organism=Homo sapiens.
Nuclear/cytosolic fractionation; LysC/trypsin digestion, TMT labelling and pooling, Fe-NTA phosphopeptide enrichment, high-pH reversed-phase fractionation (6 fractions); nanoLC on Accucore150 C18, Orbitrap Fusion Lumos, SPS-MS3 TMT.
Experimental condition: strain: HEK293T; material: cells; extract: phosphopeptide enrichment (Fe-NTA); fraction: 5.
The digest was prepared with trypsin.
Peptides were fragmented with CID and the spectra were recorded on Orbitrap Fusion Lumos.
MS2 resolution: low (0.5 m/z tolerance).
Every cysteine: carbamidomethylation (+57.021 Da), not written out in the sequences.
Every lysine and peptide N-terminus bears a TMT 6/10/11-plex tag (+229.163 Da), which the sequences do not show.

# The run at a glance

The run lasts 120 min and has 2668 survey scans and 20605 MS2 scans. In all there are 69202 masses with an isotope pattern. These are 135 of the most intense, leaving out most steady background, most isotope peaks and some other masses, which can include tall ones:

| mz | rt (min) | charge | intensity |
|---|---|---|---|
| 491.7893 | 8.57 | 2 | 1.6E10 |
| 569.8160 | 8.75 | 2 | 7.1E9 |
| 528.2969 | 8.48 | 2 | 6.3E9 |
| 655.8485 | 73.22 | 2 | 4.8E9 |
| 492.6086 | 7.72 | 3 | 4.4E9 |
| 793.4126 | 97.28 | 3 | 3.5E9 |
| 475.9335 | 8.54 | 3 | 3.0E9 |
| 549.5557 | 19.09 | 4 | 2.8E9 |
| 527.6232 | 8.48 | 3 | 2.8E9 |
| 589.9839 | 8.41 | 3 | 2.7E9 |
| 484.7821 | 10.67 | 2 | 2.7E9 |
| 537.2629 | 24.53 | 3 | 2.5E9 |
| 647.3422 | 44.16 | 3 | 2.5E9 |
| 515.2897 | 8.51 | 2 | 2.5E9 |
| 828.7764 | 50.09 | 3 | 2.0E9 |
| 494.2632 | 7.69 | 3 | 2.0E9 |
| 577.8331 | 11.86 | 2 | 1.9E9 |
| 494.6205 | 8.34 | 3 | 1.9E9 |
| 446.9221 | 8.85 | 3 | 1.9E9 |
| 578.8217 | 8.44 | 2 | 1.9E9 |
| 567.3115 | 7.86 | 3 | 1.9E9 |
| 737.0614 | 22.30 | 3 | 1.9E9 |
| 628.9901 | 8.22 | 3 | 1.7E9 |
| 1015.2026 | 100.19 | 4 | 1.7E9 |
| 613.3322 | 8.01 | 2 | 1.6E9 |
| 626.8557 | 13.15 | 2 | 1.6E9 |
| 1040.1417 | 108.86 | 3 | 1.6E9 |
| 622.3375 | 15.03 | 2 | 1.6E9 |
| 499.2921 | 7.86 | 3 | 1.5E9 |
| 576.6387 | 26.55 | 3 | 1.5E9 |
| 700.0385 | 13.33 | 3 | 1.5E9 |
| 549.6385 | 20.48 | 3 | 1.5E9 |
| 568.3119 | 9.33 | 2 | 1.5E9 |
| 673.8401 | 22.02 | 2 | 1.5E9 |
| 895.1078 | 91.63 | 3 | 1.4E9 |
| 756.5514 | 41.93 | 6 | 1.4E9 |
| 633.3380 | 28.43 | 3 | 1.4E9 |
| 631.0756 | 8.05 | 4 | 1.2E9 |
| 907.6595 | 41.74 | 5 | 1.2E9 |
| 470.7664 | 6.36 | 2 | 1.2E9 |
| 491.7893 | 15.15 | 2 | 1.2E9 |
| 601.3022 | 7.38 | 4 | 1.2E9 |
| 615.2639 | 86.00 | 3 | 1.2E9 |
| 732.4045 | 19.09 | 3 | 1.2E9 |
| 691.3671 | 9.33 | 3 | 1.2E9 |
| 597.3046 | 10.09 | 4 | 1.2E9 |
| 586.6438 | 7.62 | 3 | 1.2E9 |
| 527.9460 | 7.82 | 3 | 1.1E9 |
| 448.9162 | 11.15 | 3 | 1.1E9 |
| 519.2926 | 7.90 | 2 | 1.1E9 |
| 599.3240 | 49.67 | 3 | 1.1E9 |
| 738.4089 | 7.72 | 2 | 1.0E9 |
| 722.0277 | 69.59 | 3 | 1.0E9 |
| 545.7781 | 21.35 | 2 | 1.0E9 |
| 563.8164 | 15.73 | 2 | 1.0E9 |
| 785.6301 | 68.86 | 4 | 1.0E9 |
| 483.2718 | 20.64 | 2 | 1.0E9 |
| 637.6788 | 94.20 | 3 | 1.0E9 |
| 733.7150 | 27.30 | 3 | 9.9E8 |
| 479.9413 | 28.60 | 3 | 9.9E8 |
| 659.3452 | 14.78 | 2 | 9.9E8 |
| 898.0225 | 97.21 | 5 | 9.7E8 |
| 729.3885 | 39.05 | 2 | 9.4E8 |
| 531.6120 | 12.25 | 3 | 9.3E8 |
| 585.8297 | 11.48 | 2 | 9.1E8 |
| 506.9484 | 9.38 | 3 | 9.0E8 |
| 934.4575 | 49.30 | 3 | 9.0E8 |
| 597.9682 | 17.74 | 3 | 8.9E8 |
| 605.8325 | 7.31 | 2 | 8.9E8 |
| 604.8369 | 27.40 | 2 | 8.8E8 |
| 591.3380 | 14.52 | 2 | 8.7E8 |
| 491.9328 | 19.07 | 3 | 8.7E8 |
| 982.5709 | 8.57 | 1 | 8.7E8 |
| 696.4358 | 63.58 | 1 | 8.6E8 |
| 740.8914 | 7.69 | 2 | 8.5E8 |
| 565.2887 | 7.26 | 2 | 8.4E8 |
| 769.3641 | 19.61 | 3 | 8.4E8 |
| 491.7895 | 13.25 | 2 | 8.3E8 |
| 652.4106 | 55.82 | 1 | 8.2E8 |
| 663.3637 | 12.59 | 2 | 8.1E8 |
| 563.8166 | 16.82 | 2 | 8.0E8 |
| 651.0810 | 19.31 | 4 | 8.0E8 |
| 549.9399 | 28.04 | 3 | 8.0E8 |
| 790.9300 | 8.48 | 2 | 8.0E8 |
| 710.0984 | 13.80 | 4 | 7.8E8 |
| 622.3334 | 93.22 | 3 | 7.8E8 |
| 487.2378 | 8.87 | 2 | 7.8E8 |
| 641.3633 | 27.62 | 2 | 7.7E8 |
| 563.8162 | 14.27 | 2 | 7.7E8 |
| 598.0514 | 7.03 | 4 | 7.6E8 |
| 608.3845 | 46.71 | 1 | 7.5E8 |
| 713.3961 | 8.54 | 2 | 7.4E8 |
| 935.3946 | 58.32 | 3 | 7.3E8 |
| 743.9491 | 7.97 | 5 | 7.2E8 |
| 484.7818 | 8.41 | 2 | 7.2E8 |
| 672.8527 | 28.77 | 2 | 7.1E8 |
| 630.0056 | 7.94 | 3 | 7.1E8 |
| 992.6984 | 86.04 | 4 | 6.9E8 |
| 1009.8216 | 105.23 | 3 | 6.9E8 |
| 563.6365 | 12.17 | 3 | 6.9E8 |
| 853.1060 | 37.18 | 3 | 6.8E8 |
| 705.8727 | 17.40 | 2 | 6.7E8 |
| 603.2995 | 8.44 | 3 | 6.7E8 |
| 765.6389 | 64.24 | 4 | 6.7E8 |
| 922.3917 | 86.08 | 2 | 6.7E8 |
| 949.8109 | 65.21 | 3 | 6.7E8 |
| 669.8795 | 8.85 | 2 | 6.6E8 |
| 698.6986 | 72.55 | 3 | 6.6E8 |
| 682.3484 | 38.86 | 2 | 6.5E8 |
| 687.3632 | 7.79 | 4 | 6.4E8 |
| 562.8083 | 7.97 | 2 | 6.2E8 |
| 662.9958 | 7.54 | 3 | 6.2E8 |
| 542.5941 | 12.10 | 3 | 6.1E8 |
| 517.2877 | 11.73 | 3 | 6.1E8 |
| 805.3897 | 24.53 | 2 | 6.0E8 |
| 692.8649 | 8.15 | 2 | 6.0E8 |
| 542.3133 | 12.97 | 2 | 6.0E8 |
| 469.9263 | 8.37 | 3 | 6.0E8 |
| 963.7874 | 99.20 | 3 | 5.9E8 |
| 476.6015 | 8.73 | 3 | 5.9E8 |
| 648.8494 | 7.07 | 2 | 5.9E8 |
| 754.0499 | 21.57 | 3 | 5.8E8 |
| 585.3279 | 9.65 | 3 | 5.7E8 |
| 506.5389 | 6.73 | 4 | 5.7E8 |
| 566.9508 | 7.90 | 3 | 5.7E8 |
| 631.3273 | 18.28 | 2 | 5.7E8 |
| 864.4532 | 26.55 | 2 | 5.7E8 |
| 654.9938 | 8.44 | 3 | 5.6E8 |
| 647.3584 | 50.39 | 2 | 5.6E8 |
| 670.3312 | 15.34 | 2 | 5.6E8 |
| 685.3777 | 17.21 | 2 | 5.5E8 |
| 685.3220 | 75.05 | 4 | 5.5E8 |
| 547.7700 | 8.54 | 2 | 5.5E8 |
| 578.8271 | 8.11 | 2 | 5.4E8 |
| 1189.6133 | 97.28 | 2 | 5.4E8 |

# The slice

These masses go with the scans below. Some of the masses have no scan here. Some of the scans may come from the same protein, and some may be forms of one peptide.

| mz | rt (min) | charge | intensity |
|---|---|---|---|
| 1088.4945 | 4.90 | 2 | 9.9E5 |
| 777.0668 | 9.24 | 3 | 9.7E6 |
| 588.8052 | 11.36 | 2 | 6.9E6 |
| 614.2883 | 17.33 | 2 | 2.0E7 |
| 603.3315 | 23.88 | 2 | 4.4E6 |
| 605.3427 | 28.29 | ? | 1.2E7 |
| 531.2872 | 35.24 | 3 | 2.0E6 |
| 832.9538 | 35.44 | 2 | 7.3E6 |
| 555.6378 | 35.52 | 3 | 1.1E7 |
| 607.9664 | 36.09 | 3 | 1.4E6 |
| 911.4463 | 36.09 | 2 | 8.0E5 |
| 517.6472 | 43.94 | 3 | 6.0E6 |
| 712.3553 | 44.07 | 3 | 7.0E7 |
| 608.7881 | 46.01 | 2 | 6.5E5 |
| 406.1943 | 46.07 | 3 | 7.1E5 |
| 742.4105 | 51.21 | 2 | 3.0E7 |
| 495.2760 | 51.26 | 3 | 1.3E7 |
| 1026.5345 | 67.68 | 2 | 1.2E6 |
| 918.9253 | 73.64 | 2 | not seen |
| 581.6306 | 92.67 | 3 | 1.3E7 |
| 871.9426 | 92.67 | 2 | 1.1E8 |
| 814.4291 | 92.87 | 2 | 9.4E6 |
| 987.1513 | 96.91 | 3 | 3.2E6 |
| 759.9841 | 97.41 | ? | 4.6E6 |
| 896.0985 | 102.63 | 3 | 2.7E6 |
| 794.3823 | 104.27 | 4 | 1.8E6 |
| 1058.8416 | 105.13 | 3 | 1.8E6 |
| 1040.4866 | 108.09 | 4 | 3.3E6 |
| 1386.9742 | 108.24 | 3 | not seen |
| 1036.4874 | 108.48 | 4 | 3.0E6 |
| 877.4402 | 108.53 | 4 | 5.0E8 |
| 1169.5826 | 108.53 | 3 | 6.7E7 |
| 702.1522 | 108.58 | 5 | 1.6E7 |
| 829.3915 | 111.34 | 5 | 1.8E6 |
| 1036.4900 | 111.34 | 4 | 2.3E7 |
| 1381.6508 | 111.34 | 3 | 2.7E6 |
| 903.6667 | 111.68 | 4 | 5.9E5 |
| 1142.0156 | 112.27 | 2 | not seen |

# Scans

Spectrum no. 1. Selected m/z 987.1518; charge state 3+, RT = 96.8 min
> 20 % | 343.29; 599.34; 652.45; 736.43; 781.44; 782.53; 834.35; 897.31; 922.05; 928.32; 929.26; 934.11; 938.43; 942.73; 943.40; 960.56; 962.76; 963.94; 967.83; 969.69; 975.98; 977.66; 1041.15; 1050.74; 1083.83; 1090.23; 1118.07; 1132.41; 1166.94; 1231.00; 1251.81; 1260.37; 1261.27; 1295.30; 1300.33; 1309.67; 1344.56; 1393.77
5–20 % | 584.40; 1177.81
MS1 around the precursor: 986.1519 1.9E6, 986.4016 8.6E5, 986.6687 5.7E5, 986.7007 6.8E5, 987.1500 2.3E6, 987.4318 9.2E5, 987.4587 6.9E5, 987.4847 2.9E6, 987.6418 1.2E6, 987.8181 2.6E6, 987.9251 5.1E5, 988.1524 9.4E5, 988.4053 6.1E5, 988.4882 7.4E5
Annotated peaks: y6 at 834.35, y9^2+ +GFE at 584.40, y18^2+ at 1090.23, b1 +L at 343.29, b4 +PVI at 652.45, b5 +E at 781.44, b7 +PV at 977.66, b9 +SI at 1177.81, b14^2+ at 897.31, b18^2+ at 1132.41, y5-H3PO4 at 599.34, y6-H3PO4 at 736.43, y16-H3PO4^2+ at 943.40, y22-H2O^2+ at 1300.33, b7-NH3 at 960.56, b20-H3PO4^2+ at 1231.00, b22-H3PO4^2+ at 1344.56, y18-H3PO4^2+ or y17^2+ at 1041.15, y21^2+ or y22-H3PO4^2+ at 1260.37, b5 isotope at 782.53
What it could be:
1. LPVIEPVSINEENEGFEHNT[Phospho]QVR	almost certain, 98%

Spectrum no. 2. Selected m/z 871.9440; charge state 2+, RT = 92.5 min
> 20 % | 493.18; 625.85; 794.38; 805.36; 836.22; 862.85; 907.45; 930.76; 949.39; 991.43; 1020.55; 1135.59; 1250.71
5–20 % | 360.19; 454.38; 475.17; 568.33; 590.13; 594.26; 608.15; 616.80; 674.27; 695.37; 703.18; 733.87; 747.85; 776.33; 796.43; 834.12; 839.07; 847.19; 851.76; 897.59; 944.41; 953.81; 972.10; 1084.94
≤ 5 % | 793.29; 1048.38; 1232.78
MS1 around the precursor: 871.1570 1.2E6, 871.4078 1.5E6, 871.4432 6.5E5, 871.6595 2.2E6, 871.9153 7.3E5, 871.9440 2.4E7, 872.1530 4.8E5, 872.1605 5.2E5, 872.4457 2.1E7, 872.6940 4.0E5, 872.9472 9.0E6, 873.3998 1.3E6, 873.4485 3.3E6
Annotated peaks: y4 at 493.18, y5 +D at 608.15, y7 +LD at 836.22, y8 +I at 949.39, y9 +V at 1048.38, b3 +INH at 594.26, b4 +T at 695.37, b5 +V at 794.38, b6 +I at 907.45, b6^2+ at 454.38, b7 +L at 1020.55, b8 +D at 1135.59, b8^2+ at 568.33, b9 +D at 1250.71, b9^2+ at 625.85, b10^2+ +P at 674.27, b11^2+ +F at 747.85, b12^2+ +D at 805.36, y4-H2O at 475.17, y5-H2O at 590.13, b5-H2O at 776.33, parent-H2O^2+ at 862.85
What it could be:
1. INHTVILDDPFDD	almost certain, 99%

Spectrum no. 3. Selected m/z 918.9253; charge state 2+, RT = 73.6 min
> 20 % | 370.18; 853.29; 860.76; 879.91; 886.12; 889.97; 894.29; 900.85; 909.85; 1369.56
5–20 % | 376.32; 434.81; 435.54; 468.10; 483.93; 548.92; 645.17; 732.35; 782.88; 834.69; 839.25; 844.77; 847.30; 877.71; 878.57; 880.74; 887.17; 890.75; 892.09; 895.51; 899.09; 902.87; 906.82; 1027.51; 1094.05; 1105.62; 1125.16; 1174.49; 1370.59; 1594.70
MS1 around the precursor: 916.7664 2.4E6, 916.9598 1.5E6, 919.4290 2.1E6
Annotated peaks: y6 at 645.17, y7 +S at 732.35, y13 at 1369.56, b2 +AS[Phospho] at 468.10, b13 at 1594.70, b2-H3PO4 at 370.18, b9-H2O at 1174.49, parent-H2O^2+ at 909.85, y13 isotope at 1370.59
What it could be:
1. AS[Phospho]PPSGLWSPAYASH	highly likely, 90%

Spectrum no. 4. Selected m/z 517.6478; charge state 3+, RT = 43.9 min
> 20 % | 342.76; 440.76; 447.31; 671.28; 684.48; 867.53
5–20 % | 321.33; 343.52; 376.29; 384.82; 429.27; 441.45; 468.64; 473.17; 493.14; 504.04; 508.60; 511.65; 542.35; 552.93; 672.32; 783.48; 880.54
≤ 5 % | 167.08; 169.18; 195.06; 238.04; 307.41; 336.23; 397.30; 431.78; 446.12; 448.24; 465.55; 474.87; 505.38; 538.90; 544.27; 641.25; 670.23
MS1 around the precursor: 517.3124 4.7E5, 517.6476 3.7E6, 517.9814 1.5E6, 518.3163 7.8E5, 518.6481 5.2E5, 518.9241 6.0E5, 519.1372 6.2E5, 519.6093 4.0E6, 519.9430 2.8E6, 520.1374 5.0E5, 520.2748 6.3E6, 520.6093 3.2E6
Annotated peaks: y1 +K at 376.29, y2 +A at 447.31, y3 +P at 544.27, y6 +PAA at 783.48, b6^2+ at 552.93, y2-H2O at 429.27, b6-H3PO4^2+ at 504.04, parent-H2O^3+ at 511.65, y2 isotope at 448.24
What it could be:
1. KT[Phospho]PAAPAK	more likely than not, 80%
2. KPS[Phospho]RPAK	less likely, 10%
Different peptides fit this precursor.

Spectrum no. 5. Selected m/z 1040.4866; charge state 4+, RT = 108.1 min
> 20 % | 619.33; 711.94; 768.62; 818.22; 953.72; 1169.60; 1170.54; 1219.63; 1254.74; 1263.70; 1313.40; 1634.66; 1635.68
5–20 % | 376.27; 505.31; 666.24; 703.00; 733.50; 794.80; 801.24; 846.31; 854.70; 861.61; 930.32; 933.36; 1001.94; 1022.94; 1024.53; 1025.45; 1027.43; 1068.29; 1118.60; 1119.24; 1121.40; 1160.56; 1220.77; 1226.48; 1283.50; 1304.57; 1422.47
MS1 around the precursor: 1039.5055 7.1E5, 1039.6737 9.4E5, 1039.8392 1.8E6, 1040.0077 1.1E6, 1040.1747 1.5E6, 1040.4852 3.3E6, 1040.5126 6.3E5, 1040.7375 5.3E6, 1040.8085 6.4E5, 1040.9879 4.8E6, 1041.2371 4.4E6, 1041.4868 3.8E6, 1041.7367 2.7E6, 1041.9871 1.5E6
Annotated peaks: y1 +K at 376.27, y2 +E at 505.31, y3 +N at 619.33, y5 +NL at 846.31, y6 +S at 933.36, y11^2+ at 733.50, y13^2+ +LE at 854.70, y16^2+ +NLL at 1024.53, y17^2+ +S at 1068.29, y18^2+ +T at 1118.60, y19^2+ +T at 1169.60, y20^2+ +T at 1219.63, b5 at 801.24, b6 +E at 930.32, b10 at 1422.47, b10^2+ at 711.94, b12 +LV at 1634.66, b13^2+ +S at 861.61, b20^2+ at 1226.48, b21^2+ +L at 1283.50, b7-H2O at 1027.43, y8 or b19-H3PO4^2+ at 1121.40, b12 isotope at 1635.68
What it could be:
1. EGS[Phospho]AFEDDDM[Oxidation]LVSTTTSNLLLESEQSTSNLNEK	almost certain, 98%

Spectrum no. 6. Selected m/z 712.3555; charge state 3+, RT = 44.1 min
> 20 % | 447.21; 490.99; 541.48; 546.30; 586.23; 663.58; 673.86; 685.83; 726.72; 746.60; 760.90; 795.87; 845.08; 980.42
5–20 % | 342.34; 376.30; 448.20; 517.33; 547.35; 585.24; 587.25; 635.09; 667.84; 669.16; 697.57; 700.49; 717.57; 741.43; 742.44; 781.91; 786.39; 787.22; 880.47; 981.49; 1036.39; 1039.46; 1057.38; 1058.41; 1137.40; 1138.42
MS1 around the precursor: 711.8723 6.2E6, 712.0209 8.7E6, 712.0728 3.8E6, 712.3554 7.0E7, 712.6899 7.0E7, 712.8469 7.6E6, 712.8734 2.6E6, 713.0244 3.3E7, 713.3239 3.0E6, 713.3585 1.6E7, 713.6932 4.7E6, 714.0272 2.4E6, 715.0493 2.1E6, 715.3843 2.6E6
Annotated peaks: y1 +K at 376.30, y2 +A at 447.21, y3 +V at 546.30, y7 at 980.42, y7^2+ at 490.99, y8^2+ +T at 541.48, b3 +SAE at 517.33, b13^2+ at 845.08, b14^2+ +A at 880.47, y12-H3PO4^2+ at 760.90, b4-H3PO4 at 586.23, b7-H2O at 1036.39, b8-H3PO4 at 1057.38, b8-H2O at 1137.40, b12-H3PO4^2+ at 746.60, b12-H2O^2+ at 786.39, y4^2+ or b5-H3PO4^2+ at 342.34, y11-H2O^2+ or b11-H2O^2+ at 717.57, b11^2+ or y11^2+ at 726.72, y2 isotope at 448.20, y3 isotope at 547.35, b4-H3PO4 isotope at 587.25, y7 isotope at 981.49, b8-H3PO4 isotope at 1058.41, b8-H2O isotope at 1138.42
What it could be:
1. SAES[Phospho]PSWTPAEHVAK	more likely than not, 70%
2. SAESPS[Phospho]WTPAEHVAK	less likely, 25%
The site of the modification is ambiguous.

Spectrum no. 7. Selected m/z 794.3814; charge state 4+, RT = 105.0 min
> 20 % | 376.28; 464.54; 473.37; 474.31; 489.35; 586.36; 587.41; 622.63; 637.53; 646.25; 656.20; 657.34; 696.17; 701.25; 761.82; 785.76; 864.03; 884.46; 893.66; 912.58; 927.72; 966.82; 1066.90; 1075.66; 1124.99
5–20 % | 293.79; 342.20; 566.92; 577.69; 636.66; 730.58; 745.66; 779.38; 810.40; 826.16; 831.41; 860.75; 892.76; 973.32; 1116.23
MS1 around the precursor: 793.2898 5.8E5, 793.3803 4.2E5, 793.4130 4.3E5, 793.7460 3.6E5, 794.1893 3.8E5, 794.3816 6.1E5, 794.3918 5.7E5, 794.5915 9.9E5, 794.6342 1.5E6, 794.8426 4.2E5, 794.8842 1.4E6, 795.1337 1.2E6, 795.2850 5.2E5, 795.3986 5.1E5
Annotated peaks: y1 +K at 376.28, y2 +I at 489.35, y3 +P at 586.36, y3^2+ at 293.79, y4 +D at 701.25, y6^2+ +PE at 464.54, y13^2+ at 892.76, y14^2+ +F at 966.82, b4 at 656.20, b17^2+ at 1124.99, b11-H3PO4^2+ at 730.58, b17-H3PO4^2+ at 1075.66, b11^2+ or b12-H3PO4^2+ at 779.38, y6 or b14^2+ at 927.72, y3 isotope at 587.41, b4 isotope at 657.34
What it could be:
1. SEPLPTFNQFS[Phospho]PISS[Phospho]PEPEDPIK	more likely than not, 65%
2. SEPLPTFNQFS[Phospho]PIS[Phospho]SPEPEDPIK	less likely, 15%
3. something else	less likely, 20%
The site of the modification is ambiguous.

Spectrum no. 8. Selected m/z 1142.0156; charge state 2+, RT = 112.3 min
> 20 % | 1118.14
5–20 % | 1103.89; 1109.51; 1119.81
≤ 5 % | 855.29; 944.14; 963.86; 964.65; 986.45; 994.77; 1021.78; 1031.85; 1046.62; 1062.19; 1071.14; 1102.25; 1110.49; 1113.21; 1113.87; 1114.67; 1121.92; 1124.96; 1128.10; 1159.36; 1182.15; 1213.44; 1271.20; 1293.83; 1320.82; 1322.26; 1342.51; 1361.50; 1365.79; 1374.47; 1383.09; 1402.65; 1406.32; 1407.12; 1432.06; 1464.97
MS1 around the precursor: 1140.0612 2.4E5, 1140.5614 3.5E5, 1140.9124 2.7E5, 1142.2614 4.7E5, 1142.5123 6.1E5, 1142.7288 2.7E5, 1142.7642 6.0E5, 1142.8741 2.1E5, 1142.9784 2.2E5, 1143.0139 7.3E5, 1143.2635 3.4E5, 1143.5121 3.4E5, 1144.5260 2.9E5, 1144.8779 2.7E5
Annotated peaks: -
What it could be: none found

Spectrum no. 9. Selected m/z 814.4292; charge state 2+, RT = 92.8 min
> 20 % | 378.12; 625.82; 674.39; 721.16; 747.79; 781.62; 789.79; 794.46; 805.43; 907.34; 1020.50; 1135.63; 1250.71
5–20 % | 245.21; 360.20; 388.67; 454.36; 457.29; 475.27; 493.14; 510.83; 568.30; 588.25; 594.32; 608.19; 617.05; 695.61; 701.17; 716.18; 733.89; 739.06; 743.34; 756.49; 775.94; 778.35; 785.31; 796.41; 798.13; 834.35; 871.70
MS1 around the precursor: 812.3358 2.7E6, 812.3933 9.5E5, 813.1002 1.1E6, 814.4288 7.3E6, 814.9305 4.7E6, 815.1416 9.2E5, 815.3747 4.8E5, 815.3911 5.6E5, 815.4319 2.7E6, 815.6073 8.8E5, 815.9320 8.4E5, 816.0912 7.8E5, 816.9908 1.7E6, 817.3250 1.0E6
Compared with scan 2, this peptide measures about 115.03 Da lighter. Shared peaks include scan 2's b6^2+, b7, b8, b8^2+, b9, b9^2+, b10^2+ and b11^2+. Moved by the same mass: scan 2's y4 to 378.12 (y3 here), y5 to 493.14 (y4 here), y7 to 721.16 (y6 here), y8 to 834.35 (y7 here).
Annotated peaks: y3 +PFD at 378.12, y4 +D at 493.14, y5 +D at 608.19, y6 +L at 721.16, y7 +I at 834.35, b2 +IN at 457.29, b3 +H at 594.32, b5 +TV at 794.46, b6^2+ +I at 454.36, b7 +L at 1020.50, b7^2+ at 510.83, b8 +D at 1135.63, b8^2+ at 568.30, b9 +D at 1250.71, b9^2+ at 625.82, b10^2+ +P at 674.39, b11^2+ +F at 747.79, y3-H2O at 360.20, y4-H2O at 475.27, b11-H2O^2+ at 739.06, parent-H2O^2+ at 805.43
What it could be:
1. INHTVILDDPFD	almost certain, 99%

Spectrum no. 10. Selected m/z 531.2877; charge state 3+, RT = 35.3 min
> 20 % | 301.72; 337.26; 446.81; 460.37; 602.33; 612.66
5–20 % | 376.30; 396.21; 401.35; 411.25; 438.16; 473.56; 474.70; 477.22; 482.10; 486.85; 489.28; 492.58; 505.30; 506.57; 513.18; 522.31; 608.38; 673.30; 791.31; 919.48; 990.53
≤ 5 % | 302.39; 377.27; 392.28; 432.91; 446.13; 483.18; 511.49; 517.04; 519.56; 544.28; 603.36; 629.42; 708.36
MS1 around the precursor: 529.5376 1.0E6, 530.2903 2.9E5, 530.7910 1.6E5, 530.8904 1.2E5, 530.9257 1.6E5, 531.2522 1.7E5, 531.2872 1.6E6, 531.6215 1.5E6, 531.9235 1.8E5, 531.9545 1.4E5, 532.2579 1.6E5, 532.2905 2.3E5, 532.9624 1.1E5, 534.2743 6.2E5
Annotated peaks: y1 +K at 376.30, y2 +E at 505.30, y3 +P at 602.33, y3^2+ at 301.72, y4 +A at 673.30, y4^2+ at 337.26, y5^2+ +Q at 401.35, y7^2+ +PL at 506.57, b5 at 791.31, b6 +Q at 919.48, b6^2+ at 460.37, b7 +A at 990.53, b8^2+ +P at 544.28, y5-H2O^2+ at 392.28, y9-H2O^2+ at 629.42, b6-H3PO4^2+ at 411.25, b7-H3PO4^2+ at 446.81, b7-H2O^2+ at 486.85, y1 isotope at 377.27, y3 isotope at 603.36
What it could be:
1. SPS[Phospho]PLQAPEK	about even, 60%
2. S[Phospho]PSPLQAPEK	less likely, 35%
The site of the modification is ambiguous.

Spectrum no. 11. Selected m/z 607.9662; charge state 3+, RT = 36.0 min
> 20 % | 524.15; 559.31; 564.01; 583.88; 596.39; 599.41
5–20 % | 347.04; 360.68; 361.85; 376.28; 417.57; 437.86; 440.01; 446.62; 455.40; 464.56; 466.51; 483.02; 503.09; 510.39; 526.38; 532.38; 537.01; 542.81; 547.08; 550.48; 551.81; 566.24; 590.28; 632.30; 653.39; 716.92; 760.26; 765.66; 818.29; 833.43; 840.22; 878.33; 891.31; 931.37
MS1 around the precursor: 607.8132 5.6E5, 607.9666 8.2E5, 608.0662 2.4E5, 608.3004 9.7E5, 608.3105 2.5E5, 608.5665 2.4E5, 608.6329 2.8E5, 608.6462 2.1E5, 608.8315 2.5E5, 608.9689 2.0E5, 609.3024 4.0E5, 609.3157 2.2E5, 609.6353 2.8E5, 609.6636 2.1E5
Annotated peaks: y5 at 632.30, y6 +Q at 760.26, y7 +M at 891.31, y7^2+ at 446.62, y8^2+ +L at 503.09, y9^2+ +L at 559.31, b5 at 818.29, b6 +L at 931.37, b6^2+ at 466.51, b10^2+ at 716.92, b3-H3PO4 at 510.39, b3-H2O at 590.28, b6-H3PO4 at 833.43, b6-H3PO4^2+ at 417.57, b7-H3PO4^2+ at 483.02, b8-H3PO4^2+ at 547.08
What it could be:
1. NPS[Phospho]PLLMQNQNTR	almost certain, 99%

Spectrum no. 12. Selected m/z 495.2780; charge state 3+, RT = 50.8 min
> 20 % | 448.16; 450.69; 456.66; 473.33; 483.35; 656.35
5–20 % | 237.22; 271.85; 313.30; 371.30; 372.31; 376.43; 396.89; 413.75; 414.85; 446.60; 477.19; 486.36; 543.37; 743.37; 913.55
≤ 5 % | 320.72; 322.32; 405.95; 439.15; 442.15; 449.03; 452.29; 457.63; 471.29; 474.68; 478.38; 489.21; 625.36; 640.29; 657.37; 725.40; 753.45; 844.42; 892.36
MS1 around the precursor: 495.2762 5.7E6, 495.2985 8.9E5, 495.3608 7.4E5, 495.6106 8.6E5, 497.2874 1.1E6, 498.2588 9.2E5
Annotated peaks: y1 +K at 376.43, y2 +P at 473.33, y2^2+ at 237.22, y3 +S[Phospho] at 640.29, y4^2+ +T at 371.30, y5^2+ +S at 414.85, y6^2+ +L at 471.29, b3 +DVV at 543.37, b4 +L at 656.35, b5 +S at 743.37, b6 +T at 844.42, y3-H3PO4^2+ at 271.85, y4-H3PO4^2+ at 322.32, b5-H2O at 725.40, b7-H3PO4 at 913.55, b4 isotope at 657.37
What it could be:
1. DVVLSTS[Phospho]PK	almost certain, 98%

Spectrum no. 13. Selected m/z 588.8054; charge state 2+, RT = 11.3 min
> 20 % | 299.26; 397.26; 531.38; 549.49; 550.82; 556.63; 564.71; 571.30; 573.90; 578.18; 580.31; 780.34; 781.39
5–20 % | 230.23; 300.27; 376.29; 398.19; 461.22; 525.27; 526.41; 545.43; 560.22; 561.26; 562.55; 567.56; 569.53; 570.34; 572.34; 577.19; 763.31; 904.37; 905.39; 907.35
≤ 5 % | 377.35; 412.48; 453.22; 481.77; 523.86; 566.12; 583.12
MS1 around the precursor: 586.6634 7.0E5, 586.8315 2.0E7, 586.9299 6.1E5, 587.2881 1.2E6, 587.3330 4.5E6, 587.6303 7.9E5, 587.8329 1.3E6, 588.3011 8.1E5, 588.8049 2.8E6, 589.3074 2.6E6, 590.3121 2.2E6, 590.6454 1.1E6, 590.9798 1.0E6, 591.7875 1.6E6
Annotated peaks: -
What it could be: not identified

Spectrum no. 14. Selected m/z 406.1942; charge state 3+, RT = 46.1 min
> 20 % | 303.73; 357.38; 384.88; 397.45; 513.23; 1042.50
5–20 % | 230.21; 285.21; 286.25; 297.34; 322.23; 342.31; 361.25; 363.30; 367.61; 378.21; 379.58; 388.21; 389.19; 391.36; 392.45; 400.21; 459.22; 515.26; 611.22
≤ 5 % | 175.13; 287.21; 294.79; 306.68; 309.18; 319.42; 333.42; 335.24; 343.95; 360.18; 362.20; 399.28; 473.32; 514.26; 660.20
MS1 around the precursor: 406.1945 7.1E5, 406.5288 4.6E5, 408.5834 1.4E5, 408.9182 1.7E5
Annotated peaks: y1 +R at 175.13, y2 +F at 322.23, y3 +H at 459.22, y3^2+ at 230.21, y4^2+ +F at 303.73, y5^2+ +D at 361.25, b1 +S[Phospho] at 397.45, b3 +VD at 611.22, b4^2+ +F at 379.58, b6 +HF at 1042.50, b3-H3PO4 at 513.23, b5-H3PO4^2+ at 399.28, parent-H2O^3+ at 400.21, b3-H3PO4 isotope at 514.26
What it could be:
1. S[Phospho]VDFHFR	almost certain, 99%

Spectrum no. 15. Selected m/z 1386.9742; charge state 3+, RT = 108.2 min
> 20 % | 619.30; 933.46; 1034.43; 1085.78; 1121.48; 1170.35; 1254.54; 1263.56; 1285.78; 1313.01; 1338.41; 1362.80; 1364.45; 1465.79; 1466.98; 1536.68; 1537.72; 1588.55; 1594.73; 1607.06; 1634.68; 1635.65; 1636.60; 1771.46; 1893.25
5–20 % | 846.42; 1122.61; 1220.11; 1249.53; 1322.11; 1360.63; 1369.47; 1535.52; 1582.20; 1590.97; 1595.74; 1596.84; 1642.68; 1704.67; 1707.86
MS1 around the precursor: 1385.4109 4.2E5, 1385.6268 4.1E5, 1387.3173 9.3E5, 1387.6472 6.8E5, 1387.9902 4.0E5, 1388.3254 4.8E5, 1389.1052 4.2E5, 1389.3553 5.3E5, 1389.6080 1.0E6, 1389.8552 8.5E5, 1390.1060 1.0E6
Same neutral mass as scan 5, in a different charge state and at about the same time. Recurring here: that scan's b12, y3, y5, y6 and y20^2+.
Annotated peaks: y3 +NEK at 619.30, y5 +NL at 846.42, y6 +S at 933.46, y7 +T at 1034.43, y8 +S at 1121.48, y9 +Q at 1249.53, y11 +SE at 1465.79, y12 +E at 1594.73, y13 +L at 1707.86, y20^2+ at 1220.11, y21^2+ +S at 1263.56, y22^2+ +V at 1313.01, y23^2+ +L at 1369.47, b11 at 1535.52, b12 +V at 1634.68, b19^2+ at 1170.35, b12-H3PO4 at 1536.68, y21-NH3^2+ or y21-H2O^2+ at 1254.54, y8 isotope at 1122.61, b12-H3PO4 isotope at 1537.72, y12 isotope at 1595.74, b12 isotope at 1635.65
What it could be:
1. EGS[Phospho]AFEDDDM[Oxidation]LVSTTTSNLLLESEQSTSNLNEK	more likely than not, 70%
2. EGSAFEDDDM[Oxidation]LVS[Phospho]TTTSNLLLESEQSTSNLNEK	less likely, 5%
3. something else	less likely, 25%
The site of the modification is ambiguous.

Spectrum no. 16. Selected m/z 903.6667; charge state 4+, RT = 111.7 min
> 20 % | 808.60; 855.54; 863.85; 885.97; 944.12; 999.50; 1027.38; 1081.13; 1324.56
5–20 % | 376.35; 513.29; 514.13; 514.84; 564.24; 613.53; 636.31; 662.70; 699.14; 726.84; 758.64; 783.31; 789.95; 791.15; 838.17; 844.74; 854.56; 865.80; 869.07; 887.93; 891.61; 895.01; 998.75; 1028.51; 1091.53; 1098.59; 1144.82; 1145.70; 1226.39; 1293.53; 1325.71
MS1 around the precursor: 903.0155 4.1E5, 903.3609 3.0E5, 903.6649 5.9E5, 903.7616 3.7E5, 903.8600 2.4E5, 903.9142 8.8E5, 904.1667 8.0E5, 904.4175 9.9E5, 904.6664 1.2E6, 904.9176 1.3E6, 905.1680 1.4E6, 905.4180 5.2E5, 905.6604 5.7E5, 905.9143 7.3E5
Annotated peaks: y1 +K at 376.35, y3 +EM at 636.31, y4 +F at 783.31, y6 +PF at 1027.38, y7 +A at 1098.59, y13^2+ at 863.85, y18^2+ at 1144.82, b10 at 1324.56, b12^2+ +QY at 808.60, b15^2+ +GDV at 944.12, b22^2+ at 1293.53, b10-H3PO4 at 1226.39, y6 isotope at 1028.51, b10 isotope at 1325.71
What it could be:
1. S[Phospho]PVDESGDEVQYGDVPVENGMAPFFEMK	about even, 50%
2. SPVDES[Phospho]GDEVQYGDVPVENGMAPFFEMK	about even, 40%
The site of the modification is ambiguous.

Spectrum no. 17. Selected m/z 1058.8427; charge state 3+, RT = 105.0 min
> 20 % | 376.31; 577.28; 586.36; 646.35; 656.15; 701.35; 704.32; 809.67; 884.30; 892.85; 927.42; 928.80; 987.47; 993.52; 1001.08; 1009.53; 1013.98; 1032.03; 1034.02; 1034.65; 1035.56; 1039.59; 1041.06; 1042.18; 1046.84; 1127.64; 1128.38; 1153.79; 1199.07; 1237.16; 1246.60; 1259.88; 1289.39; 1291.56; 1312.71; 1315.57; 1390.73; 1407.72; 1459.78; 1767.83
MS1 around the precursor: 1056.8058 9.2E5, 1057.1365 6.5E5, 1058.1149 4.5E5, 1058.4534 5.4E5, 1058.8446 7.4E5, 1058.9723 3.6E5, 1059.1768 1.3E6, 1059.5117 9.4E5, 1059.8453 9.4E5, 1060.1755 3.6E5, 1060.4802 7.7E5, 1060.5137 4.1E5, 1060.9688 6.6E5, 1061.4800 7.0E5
Annotated peaks: y1 +K at 376.31, y3 +PI at 586.36, y4 +D at 701.35, y6 +PE at 927.42, y8 +PE at 1153.79, y8^2+ at 577.28, y10 +SS[Phospho] at 1407.72, y10^2+ at 704.32, y12^2+ +PI at 809.67, y13^2+ +S[Phospho] at 892.85, y19^2+ at 1259.88, b4 at 656.15, b10 at 1390.73, b13 +S[Phospho]PI at 1767.83, b11-H3PO4 at 1459.78
What it could be:
1. SEPLPTFNQFS[Phospho]PISS[Phospho]PEPEDPIK	more likely than not, 80%
2. SEPLPTFNQFS[Phospho]PIS[Phospho]SPEPEDPIK	less likely, 10%
3. something else	less likely, 10%
The site of the modification is ambiguous.

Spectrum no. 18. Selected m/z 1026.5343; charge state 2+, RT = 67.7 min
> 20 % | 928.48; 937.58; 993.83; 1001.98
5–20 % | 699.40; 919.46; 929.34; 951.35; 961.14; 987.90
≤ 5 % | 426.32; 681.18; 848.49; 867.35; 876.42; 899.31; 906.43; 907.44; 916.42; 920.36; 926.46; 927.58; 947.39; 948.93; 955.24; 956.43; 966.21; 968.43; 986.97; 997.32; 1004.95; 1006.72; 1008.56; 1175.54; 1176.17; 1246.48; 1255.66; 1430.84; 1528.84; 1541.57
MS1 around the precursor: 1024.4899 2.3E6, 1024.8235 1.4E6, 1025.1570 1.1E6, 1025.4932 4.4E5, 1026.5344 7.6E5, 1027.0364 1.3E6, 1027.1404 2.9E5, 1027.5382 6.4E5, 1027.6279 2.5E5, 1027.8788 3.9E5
Annotated peaks: y7 at 699.40, y9 +AS[Phospho] at 937.58, y10 +A at 1008.56, y15 at 1528.84, b5 at 876.42, y9-H2O at 919.46, y15-H3PO4 at 1430.84, b2-H3PO4 at 426.32, b10-H3PO4 at 1255.66, y9-H2O isotope at 920.36
What it could be:
1. LT[Phospho]PVRPAAAS[Phospho]PIVSGAR	more likely than not, 80%
2. LT[Phospho]PVRPAAASPIVS[Phospho]GAR	less likely, 5%
The site of the modification is ambiguous.

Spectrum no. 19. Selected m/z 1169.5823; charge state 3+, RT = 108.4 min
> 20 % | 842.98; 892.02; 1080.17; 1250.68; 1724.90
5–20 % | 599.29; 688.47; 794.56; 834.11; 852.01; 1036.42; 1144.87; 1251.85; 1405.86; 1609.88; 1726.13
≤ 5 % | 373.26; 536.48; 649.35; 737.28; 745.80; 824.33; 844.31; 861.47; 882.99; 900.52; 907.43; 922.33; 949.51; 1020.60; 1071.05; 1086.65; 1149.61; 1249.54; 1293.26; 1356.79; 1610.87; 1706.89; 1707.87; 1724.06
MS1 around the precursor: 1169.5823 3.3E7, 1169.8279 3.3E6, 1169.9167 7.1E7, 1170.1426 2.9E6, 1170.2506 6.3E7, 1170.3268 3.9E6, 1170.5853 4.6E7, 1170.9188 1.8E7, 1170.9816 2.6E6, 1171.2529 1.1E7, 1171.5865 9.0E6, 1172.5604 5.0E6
Compared with scan 2, this peptide measures about 1763.85 Da heavier. Shared peaks include scan 2's b6, b7 and b9.
Annotated peaks: y3 +PTR at 373.26, y5 +PE at 599.29, y7 +RS[Phospho] at 922.33, y12^2+ at 737.28, y15^2+ +PPD at 892.02, y16^2+ +D at 949.51, b6 at 907.43, b7 +L at 1020.60, b9 +DD at 1250.68, b12 +PFD at 1609.88, b13 +D at 1724.90, b21^2+ at 1293.26, y9-H3PO4 at 1036.42, y10-H3PO4 at 1149.61, y12-H3PO4^2+ at 688.47, y13-H3PO4^2+ at 745.80, y15-H3PO4^2+ at 842.98, y15-H2O^2+ at 882.99, y16-H3PO4^2+ at 900.52, y19-H3PO4^2+ at 1080.17, b13-H2O at 1706.89, b23-H3PO4^2+ at 1405.86, b12 isotope at 1610.87
What it could be:
1. INHTVILDDPFDDPPDLLIPDRS[Phospho]PEPTR	almost certain, 99%

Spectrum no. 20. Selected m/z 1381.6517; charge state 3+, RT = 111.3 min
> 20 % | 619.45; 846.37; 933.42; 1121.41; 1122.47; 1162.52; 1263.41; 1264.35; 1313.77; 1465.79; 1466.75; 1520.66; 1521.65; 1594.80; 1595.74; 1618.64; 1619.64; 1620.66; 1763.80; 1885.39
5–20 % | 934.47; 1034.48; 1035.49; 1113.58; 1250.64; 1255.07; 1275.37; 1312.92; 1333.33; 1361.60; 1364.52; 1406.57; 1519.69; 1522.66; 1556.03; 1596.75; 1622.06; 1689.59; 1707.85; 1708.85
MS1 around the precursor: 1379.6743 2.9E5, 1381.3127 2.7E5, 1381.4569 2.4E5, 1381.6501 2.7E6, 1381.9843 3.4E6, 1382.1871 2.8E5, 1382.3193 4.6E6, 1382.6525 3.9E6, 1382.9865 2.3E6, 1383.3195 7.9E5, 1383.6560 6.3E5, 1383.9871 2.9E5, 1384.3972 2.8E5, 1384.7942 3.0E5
Against scan 5, the neutral mass is about 15.98 Da lighter. The peaks in common include that scan's y3, y5 and y6. Moved by the same mass: scan 5's b10 to 1406.57, b12 to 1618.64.
Annotated peaks: y3 +NEK at 619.45, y5 +NL at 846.37, y6 +S at 933.42, y7 +T at 1034.48, y8 +S at 1121.41, y11 +SEQ at 1465.79, y12 +E at 1594.80, y13 +L at 1707.85, y21^2+ at 1263.41, y22^2+ +V at 1312.92, b10 at 1406.57, b11 +L at 1519.69, b12 +V at 1618.64, y10-NH3 at 1361.60, b12-H3PO4 at 1520.66, b9 or b21^2+ at 1275.37, y6 isotope at 934.47, y8 isotope at 1122.47, y11 isotope at 1466.75, b12-H3PO4 isotope at 1521.65, y12 isotope at 1595.74, b12 isotope at 1619.64, y13 isotope at 1708.85
What it could be:
1. EGS[Phospho]AFEDDDMLVSTTTSNLLLESEQSTSNLNEK	highly likely, 85%
2. something else	less likely, 15%

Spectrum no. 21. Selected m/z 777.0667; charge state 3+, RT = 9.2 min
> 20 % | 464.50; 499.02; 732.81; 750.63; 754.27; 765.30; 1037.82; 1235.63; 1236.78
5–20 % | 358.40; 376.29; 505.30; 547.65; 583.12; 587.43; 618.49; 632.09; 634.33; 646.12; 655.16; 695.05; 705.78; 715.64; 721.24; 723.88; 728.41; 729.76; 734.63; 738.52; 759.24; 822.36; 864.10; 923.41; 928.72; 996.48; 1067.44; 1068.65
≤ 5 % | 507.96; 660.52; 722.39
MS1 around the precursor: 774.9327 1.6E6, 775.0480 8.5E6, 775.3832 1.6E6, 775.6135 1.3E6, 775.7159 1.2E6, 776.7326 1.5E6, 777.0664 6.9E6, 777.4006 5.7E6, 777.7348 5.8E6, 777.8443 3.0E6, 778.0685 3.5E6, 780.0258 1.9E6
Annotated peaks: y1 +K at 376.29, y2 +E at 505.30, y3 +E at 634.33, y4 +S at 721.24, y5 +T at 822.36, y6 +T at 923.41, y8 +GS at 1067.44, y10 +PA at 1235.63, y10^2+ at 618.49, y12^2+ +DS[Phospho] at 759.24, b1 +K at 587.43, b2^2+ +Q at 358.40, b4^2+ +PD at 464.50, b7^2+ +S[Phospho]PA at 632.09, b8^2+ +G at 660.52, b10^2+ +ST at 754.27, b5-H3PO4 at 996.48, b5-H3PO4^2+ at 499.02, b7-H3PO4^2+ at 583.12, b9-H3PO4^2+ at 655.16, b10-H3PO4^2+ at 705.78, b13-H3PO4^2+ at 864.10, b14-H3PO4^2+ at 928.72, y4 isotope at 722.39, y10 isotope at 1236.78
What it could be:
1. KQPDS[Phospho]PAGSTTSEEK	almost certain, 99%

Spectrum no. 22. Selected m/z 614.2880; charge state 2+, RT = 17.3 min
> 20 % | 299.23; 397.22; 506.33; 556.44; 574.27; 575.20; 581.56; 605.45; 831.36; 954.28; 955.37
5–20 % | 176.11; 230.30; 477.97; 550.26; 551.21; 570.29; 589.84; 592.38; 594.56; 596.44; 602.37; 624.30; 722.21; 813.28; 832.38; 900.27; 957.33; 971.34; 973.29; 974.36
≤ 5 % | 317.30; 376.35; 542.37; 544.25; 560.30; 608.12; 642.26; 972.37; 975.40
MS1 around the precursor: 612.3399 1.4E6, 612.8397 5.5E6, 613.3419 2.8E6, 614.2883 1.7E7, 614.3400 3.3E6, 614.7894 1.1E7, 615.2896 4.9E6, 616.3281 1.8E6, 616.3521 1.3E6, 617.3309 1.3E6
Annotated peaks: y4 at 506.33, y7 +PNN at 831.36, b1 +S[Phospho] at 397.22, b3 +PN at 608.12, b4 +N at 722.21, y5-H2O at 602.37, y7-H2O at 813.28, b4-H3PO4 at 624.30, parent-H2O^2+ at 605.45, y7 isotope at 832.38
What it could be:
1. S[Phospho]PNNPFSR	almost certain, 98%

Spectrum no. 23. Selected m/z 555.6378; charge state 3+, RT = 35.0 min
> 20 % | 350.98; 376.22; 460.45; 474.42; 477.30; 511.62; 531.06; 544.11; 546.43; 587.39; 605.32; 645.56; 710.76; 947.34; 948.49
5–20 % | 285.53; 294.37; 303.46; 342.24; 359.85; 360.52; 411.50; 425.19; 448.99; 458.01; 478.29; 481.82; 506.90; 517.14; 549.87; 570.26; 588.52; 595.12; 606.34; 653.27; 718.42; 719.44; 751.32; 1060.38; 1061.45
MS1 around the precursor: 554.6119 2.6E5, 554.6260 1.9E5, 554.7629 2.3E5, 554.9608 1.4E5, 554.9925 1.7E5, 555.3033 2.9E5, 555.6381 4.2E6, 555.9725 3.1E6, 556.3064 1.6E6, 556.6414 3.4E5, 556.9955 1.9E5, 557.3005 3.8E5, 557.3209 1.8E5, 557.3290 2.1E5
Annotated peaks: y1 +K at 376.22, y2 +T at 477.30, y3 +Q at 605.32, y3^2+ at 303.46, y4 +L at 718.42, y4^2+ at 359.85, y6^2+ +PV at 458.01, b3 +DPQ at 570.26, b4 +T[Phospho] at 751.32, b6 +PV at 947.34, b6^2+ at 474.42, b7 +L at 1060.38, b7^2+ at 531.06, b8^2+ +Q at 595.12, b9^2+ +T at 645.56, y3-H2O at 587.39, y6-H2O^2+ at 448.99, b4-H3PO4 at 653.27, b7-H3PO4^2+ at 481.82, parent-H2O^3+ at 549.87, y2 isotope at 478.29, y3-H2O isotope at 588.52, y3 isotope at 606.34, y4 isotope at 719.44, b6 isotope at 948.49, b7 isotope at 1061.45
What it could be:
1. DPQT[Phospho]PVLQTK	almost certain, 99%

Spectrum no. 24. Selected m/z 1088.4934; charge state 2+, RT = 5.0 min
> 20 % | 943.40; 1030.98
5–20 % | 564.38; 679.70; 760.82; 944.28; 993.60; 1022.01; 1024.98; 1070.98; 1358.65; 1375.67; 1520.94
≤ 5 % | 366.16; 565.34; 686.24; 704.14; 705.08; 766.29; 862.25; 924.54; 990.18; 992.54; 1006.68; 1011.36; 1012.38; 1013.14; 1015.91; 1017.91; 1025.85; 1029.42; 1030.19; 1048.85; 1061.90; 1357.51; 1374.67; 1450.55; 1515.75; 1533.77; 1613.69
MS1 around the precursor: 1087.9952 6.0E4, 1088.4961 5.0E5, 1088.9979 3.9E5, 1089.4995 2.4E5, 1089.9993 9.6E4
Annotated peaks: y3 +STK at 564.38, y7 at 924.54, y11 at 1374.67, y8-H2O at 993.60, y11-NH3 at 1357.51, b6-H3PO4 at 704.14
What it could be:
1. GSSSSS[Phospho]PEHSASSDSTK	less likely, 35%
2. GS[Phospho]SSSSPEHSASSDSTK	less likely, 20%
3. GSS[Phospho]SSSPEHSASSDSTK	less likely, 10%
4. GSSS[Phospho]SSPEHSASSDSTK	less likely, 10%
5. something else	less likely, 25%
The site of the modification is ambiguous.

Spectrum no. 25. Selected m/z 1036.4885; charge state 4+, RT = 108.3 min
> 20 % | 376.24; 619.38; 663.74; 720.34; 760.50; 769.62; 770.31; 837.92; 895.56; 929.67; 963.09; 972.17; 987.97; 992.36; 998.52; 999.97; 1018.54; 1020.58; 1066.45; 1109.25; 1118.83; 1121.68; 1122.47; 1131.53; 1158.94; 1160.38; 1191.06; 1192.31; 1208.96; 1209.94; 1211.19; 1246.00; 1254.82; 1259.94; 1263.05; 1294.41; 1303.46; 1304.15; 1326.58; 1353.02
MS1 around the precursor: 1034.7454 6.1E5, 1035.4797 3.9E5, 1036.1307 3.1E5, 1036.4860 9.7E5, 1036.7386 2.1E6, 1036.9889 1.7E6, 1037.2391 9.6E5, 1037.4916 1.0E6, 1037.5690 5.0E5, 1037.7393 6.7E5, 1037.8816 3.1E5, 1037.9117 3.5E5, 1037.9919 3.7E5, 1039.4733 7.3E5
Annotated peaks: y1 +K at 376.24, y3 +NE at 619.38, y8 at 1121.68, y18^2+ at 1158.94, y19^2+ +T at 1208.96, y20^2+ +T at 1259.94, y21^2+ +S at 1303.46, y22^2+ +V at 1353.02, b10 at 1326.58, b19^2+ at 1122.47
What it could be:
1. EGSAFEDDDMLVSTTTSNLLLES[Phospho]EQSTSNLNEK	less likely, 20%
2. EGSAFEDDDMLVSTTTSNLLLESEQSTS[Phospho]NLNEK	less likely, 15%
3. EGSAFEDDDMLVSTTTS[Phospho]NLLLESEQSTSNLNEK	less likely, 10%
4. EGSAFEDDDMLVSTTTSNLLLESEQS[Phospho]TSNLNEK	less likely, 10%
5. something else	about even, 45%
The site of the modification is ambiguous.

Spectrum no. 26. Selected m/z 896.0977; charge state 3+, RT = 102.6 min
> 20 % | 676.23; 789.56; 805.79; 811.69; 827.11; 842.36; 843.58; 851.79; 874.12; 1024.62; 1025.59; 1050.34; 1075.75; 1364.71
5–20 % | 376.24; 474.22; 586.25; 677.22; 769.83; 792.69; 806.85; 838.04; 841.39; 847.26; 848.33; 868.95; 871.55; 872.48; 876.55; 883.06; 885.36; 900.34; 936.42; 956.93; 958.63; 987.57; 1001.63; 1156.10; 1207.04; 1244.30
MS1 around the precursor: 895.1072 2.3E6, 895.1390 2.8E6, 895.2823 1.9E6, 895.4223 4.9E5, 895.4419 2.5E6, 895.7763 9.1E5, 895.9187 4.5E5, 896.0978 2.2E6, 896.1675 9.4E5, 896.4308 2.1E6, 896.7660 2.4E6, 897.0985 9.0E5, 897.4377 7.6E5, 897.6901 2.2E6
Annotated peaks: y1 +K at 376.24, y4 +GEN at 676.23, y5 +L at 789.56, y6 +F at 936.42, y13^2+ at 874.12, b2 +ED at 474.22, b18^2+ at 1156.10, b6-H3PO4 at 842.36, b12-H3PO4^2+ at 769.83, b13-H3PO4^2+ at 827.11, b14-H3PO4^2+ at 900.34, b15-H3PO4^2+ at 956.93, b16-H2O^2+ at 1025.59, y7 or b17-H3PO4^2+ at 1050.34, y4 isotope at 677.22
What it could be:
1. EDVSIS[Phospho]PGEFEHNFLGENK	about even, 60%
2. EDVS[Phospho]ISPGEFEHNFLGENK	less likely, 25%
The site of the modification is ambiguous.

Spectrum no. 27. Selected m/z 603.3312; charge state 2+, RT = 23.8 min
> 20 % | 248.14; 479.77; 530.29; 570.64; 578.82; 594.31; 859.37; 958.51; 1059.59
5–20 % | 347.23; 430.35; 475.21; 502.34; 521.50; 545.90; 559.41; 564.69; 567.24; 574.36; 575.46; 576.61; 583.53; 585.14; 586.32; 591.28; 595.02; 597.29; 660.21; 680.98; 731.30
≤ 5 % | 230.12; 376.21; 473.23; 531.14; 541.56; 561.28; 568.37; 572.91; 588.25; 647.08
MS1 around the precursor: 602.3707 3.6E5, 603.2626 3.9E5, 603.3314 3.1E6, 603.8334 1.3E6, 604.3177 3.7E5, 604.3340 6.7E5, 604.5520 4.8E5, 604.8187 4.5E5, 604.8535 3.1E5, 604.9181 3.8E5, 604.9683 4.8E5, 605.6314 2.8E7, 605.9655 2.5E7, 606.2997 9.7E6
Annotated peaks: b5 at 660.21, y7 or b6 at 731.30, parent-H2O^2+ at 594.31
What it could be:
1. STGGQAGSRR	about even, 55%
2. something else	about even, 45%

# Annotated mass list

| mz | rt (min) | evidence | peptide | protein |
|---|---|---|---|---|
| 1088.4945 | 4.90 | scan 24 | GSSSSS[Phospho]PEHSASSDSTK (only a guess) | USP36, if the peptide is right |
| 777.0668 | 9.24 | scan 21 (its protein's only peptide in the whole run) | KQPDS[Phospho]PAGSTTSEEK | TSHZ1 (rests on one peptide) |
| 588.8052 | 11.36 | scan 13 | not assigned | - |
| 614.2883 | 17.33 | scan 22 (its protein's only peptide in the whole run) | S[Phospho]PNNPFSR | TTF2 (rests on one peptide) |
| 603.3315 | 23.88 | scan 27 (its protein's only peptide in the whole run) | STGGQAGSRR (uncertain) | LINC02875, if the peptide is right (rests on one peptide) |
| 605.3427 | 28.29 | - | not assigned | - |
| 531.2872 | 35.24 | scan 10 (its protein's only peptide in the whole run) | SPS[Phospho]PLQAPEK (site uncertain) | EFR3B (rests on one peptide) |
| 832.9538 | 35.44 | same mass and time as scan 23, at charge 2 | DPQT[Phospho]PVLQTK | TPX2 |
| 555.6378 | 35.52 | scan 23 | DPQT[Phospho]PVLQTK | TPX2 |
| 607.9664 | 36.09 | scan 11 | NPS[Phospho]PLLMQNQNTR | CCP110 |
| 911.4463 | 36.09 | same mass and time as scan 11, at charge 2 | NPS[Phospho]PLLMQNQNTR | CCP110 |
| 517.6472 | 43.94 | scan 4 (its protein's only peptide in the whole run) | KT[Phospho]PAAPAK (uncertain) | GABRA3, if the peptide is right (rests on one peptide) |
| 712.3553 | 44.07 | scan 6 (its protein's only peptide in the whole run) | SAES[Phospho]PSWTPAEHVAK (site uncertain) | ORC1 (rests on one peptide) |
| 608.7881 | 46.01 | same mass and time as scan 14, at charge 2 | S[Phospho]VDFHFR | TPX2 |
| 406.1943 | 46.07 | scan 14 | S[Phospho]VDFHFR | TPX2 |
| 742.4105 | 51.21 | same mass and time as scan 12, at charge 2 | DVVLSTS[Phospho]PK | USP36 |
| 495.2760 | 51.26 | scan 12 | DVVLSTS[Phospho]PK | USP36 |
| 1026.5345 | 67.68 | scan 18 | LT[Phospho]PVRPAAAS[Phospho]PIVSGAR (site uncertain) | KDM2A |
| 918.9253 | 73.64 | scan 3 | AS[Phospho]PPSGLWSPAYASH | NUP210 |
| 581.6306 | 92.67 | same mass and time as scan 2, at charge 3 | INHTVILDDPFDD | PPIL4 |
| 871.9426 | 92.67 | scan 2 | INHTVILDDPFDD | PPIL4 |
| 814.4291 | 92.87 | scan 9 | INHTVILDDPFD | PPIL4 |
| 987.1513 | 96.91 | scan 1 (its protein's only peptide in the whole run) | LPVIEPVSINEENEGFEHNT[Phospho]QVR | NSMCE4A (rests on one peptide) |
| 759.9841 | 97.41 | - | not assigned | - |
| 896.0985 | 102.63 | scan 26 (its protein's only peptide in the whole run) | EDVSIS[Phospho]PGEFEHNFLGENK (site uncertain) | MPHOSPH9 (rests on one peptide) |
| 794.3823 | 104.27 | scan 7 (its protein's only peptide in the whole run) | SEPLPTFNQFS[Phospho]PISS[Phospho]PEPEDPIK (uncertain) | ZNF592, if the peptide is right (rests on one peptide) |
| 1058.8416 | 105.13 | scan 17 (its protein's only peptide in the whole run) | SEPLPTFNQFS[Phospho]PISS[Phospho]PEPEDPIK (site uncertain) | ZNF592 (rests on one peptide) |
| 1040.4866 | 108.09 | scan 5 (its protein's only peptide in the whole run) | EGS[Phospho]AFEDDDM[Oxidation]LVSTTTSNLLLESEQSTSNLNEK | RAD21 (rests on one peptide) |
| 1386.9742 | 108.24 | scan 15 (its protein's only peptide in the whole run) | EGS[Phospho]AFEDDDM[Oxidation]LVSTTTSNLLLESEQSTSNLNEK (uncertain) | RAD21, if the peptide is right (rests on one peptide) |
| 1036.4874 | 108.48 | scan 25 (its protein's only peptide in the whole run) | EGSAFEDDDMLVSTTTSNLLLES[Phospho]EQSTSNLNEK (only a guess) | RAD21, if the peptide is right (rests on one peptide) |
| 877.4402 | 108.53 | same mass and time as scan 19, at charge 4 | INHTVILDDPFDDPPDLLIPDRS[Phospho]PEPTR | PPIL4 |
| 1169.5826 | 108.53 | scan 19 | INHTVILDDPFDDPPDLLIPDRS[Phospho]PEPTR | PPIL4 |
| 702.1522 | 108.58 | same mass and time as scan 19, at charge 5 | INHTVILDDPFDDPPDLLIPDRS[Phospho]PEPTR | PPIL4 |
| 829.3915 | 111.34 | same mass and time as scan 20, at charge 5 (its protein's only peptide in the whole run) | EGS[Phospho]AFEDDDMLVSTTTSNLLLESEQSTSNLNEK | RAD21 (rests on one peptide) |
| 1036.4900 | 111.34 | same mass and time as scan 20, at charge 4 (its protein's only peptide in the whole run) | EGS[Phospho]AFEDDDMLVSTTTSNLLLESEQSTSNLNEK | RAD21 (rests on one peptide) |
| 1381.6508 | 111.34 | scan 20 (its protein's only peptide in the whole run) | EGS[Phospho]AFEDDDMLVSTTTSNLLLESEQSTSNLNEK | RAD21 (rests on one peptide) |
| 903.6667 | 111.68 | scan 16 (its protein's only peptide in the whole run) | S[Phospho]PVDESGDEVQYGDVPVENGMAPFFEMK (site uncertain) | PALLD (rests on one peptide) |
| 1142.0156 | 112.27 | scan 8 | not assigned | - |

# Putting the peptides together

- Scans 2, 9 and 19: 3 peptides of Peptidyl-prolyl cis-trans isomerase-like 4 (PPIL4, Q8WUA2). These scans cover residues 156-183 of its 492 residues.
- Scans 14 and 23: 2 peptides of Targeting protein for Xklp2 (TPX2, Q9ULW0). These scans cover residues 257-263 and 366-375 of its 747 residues.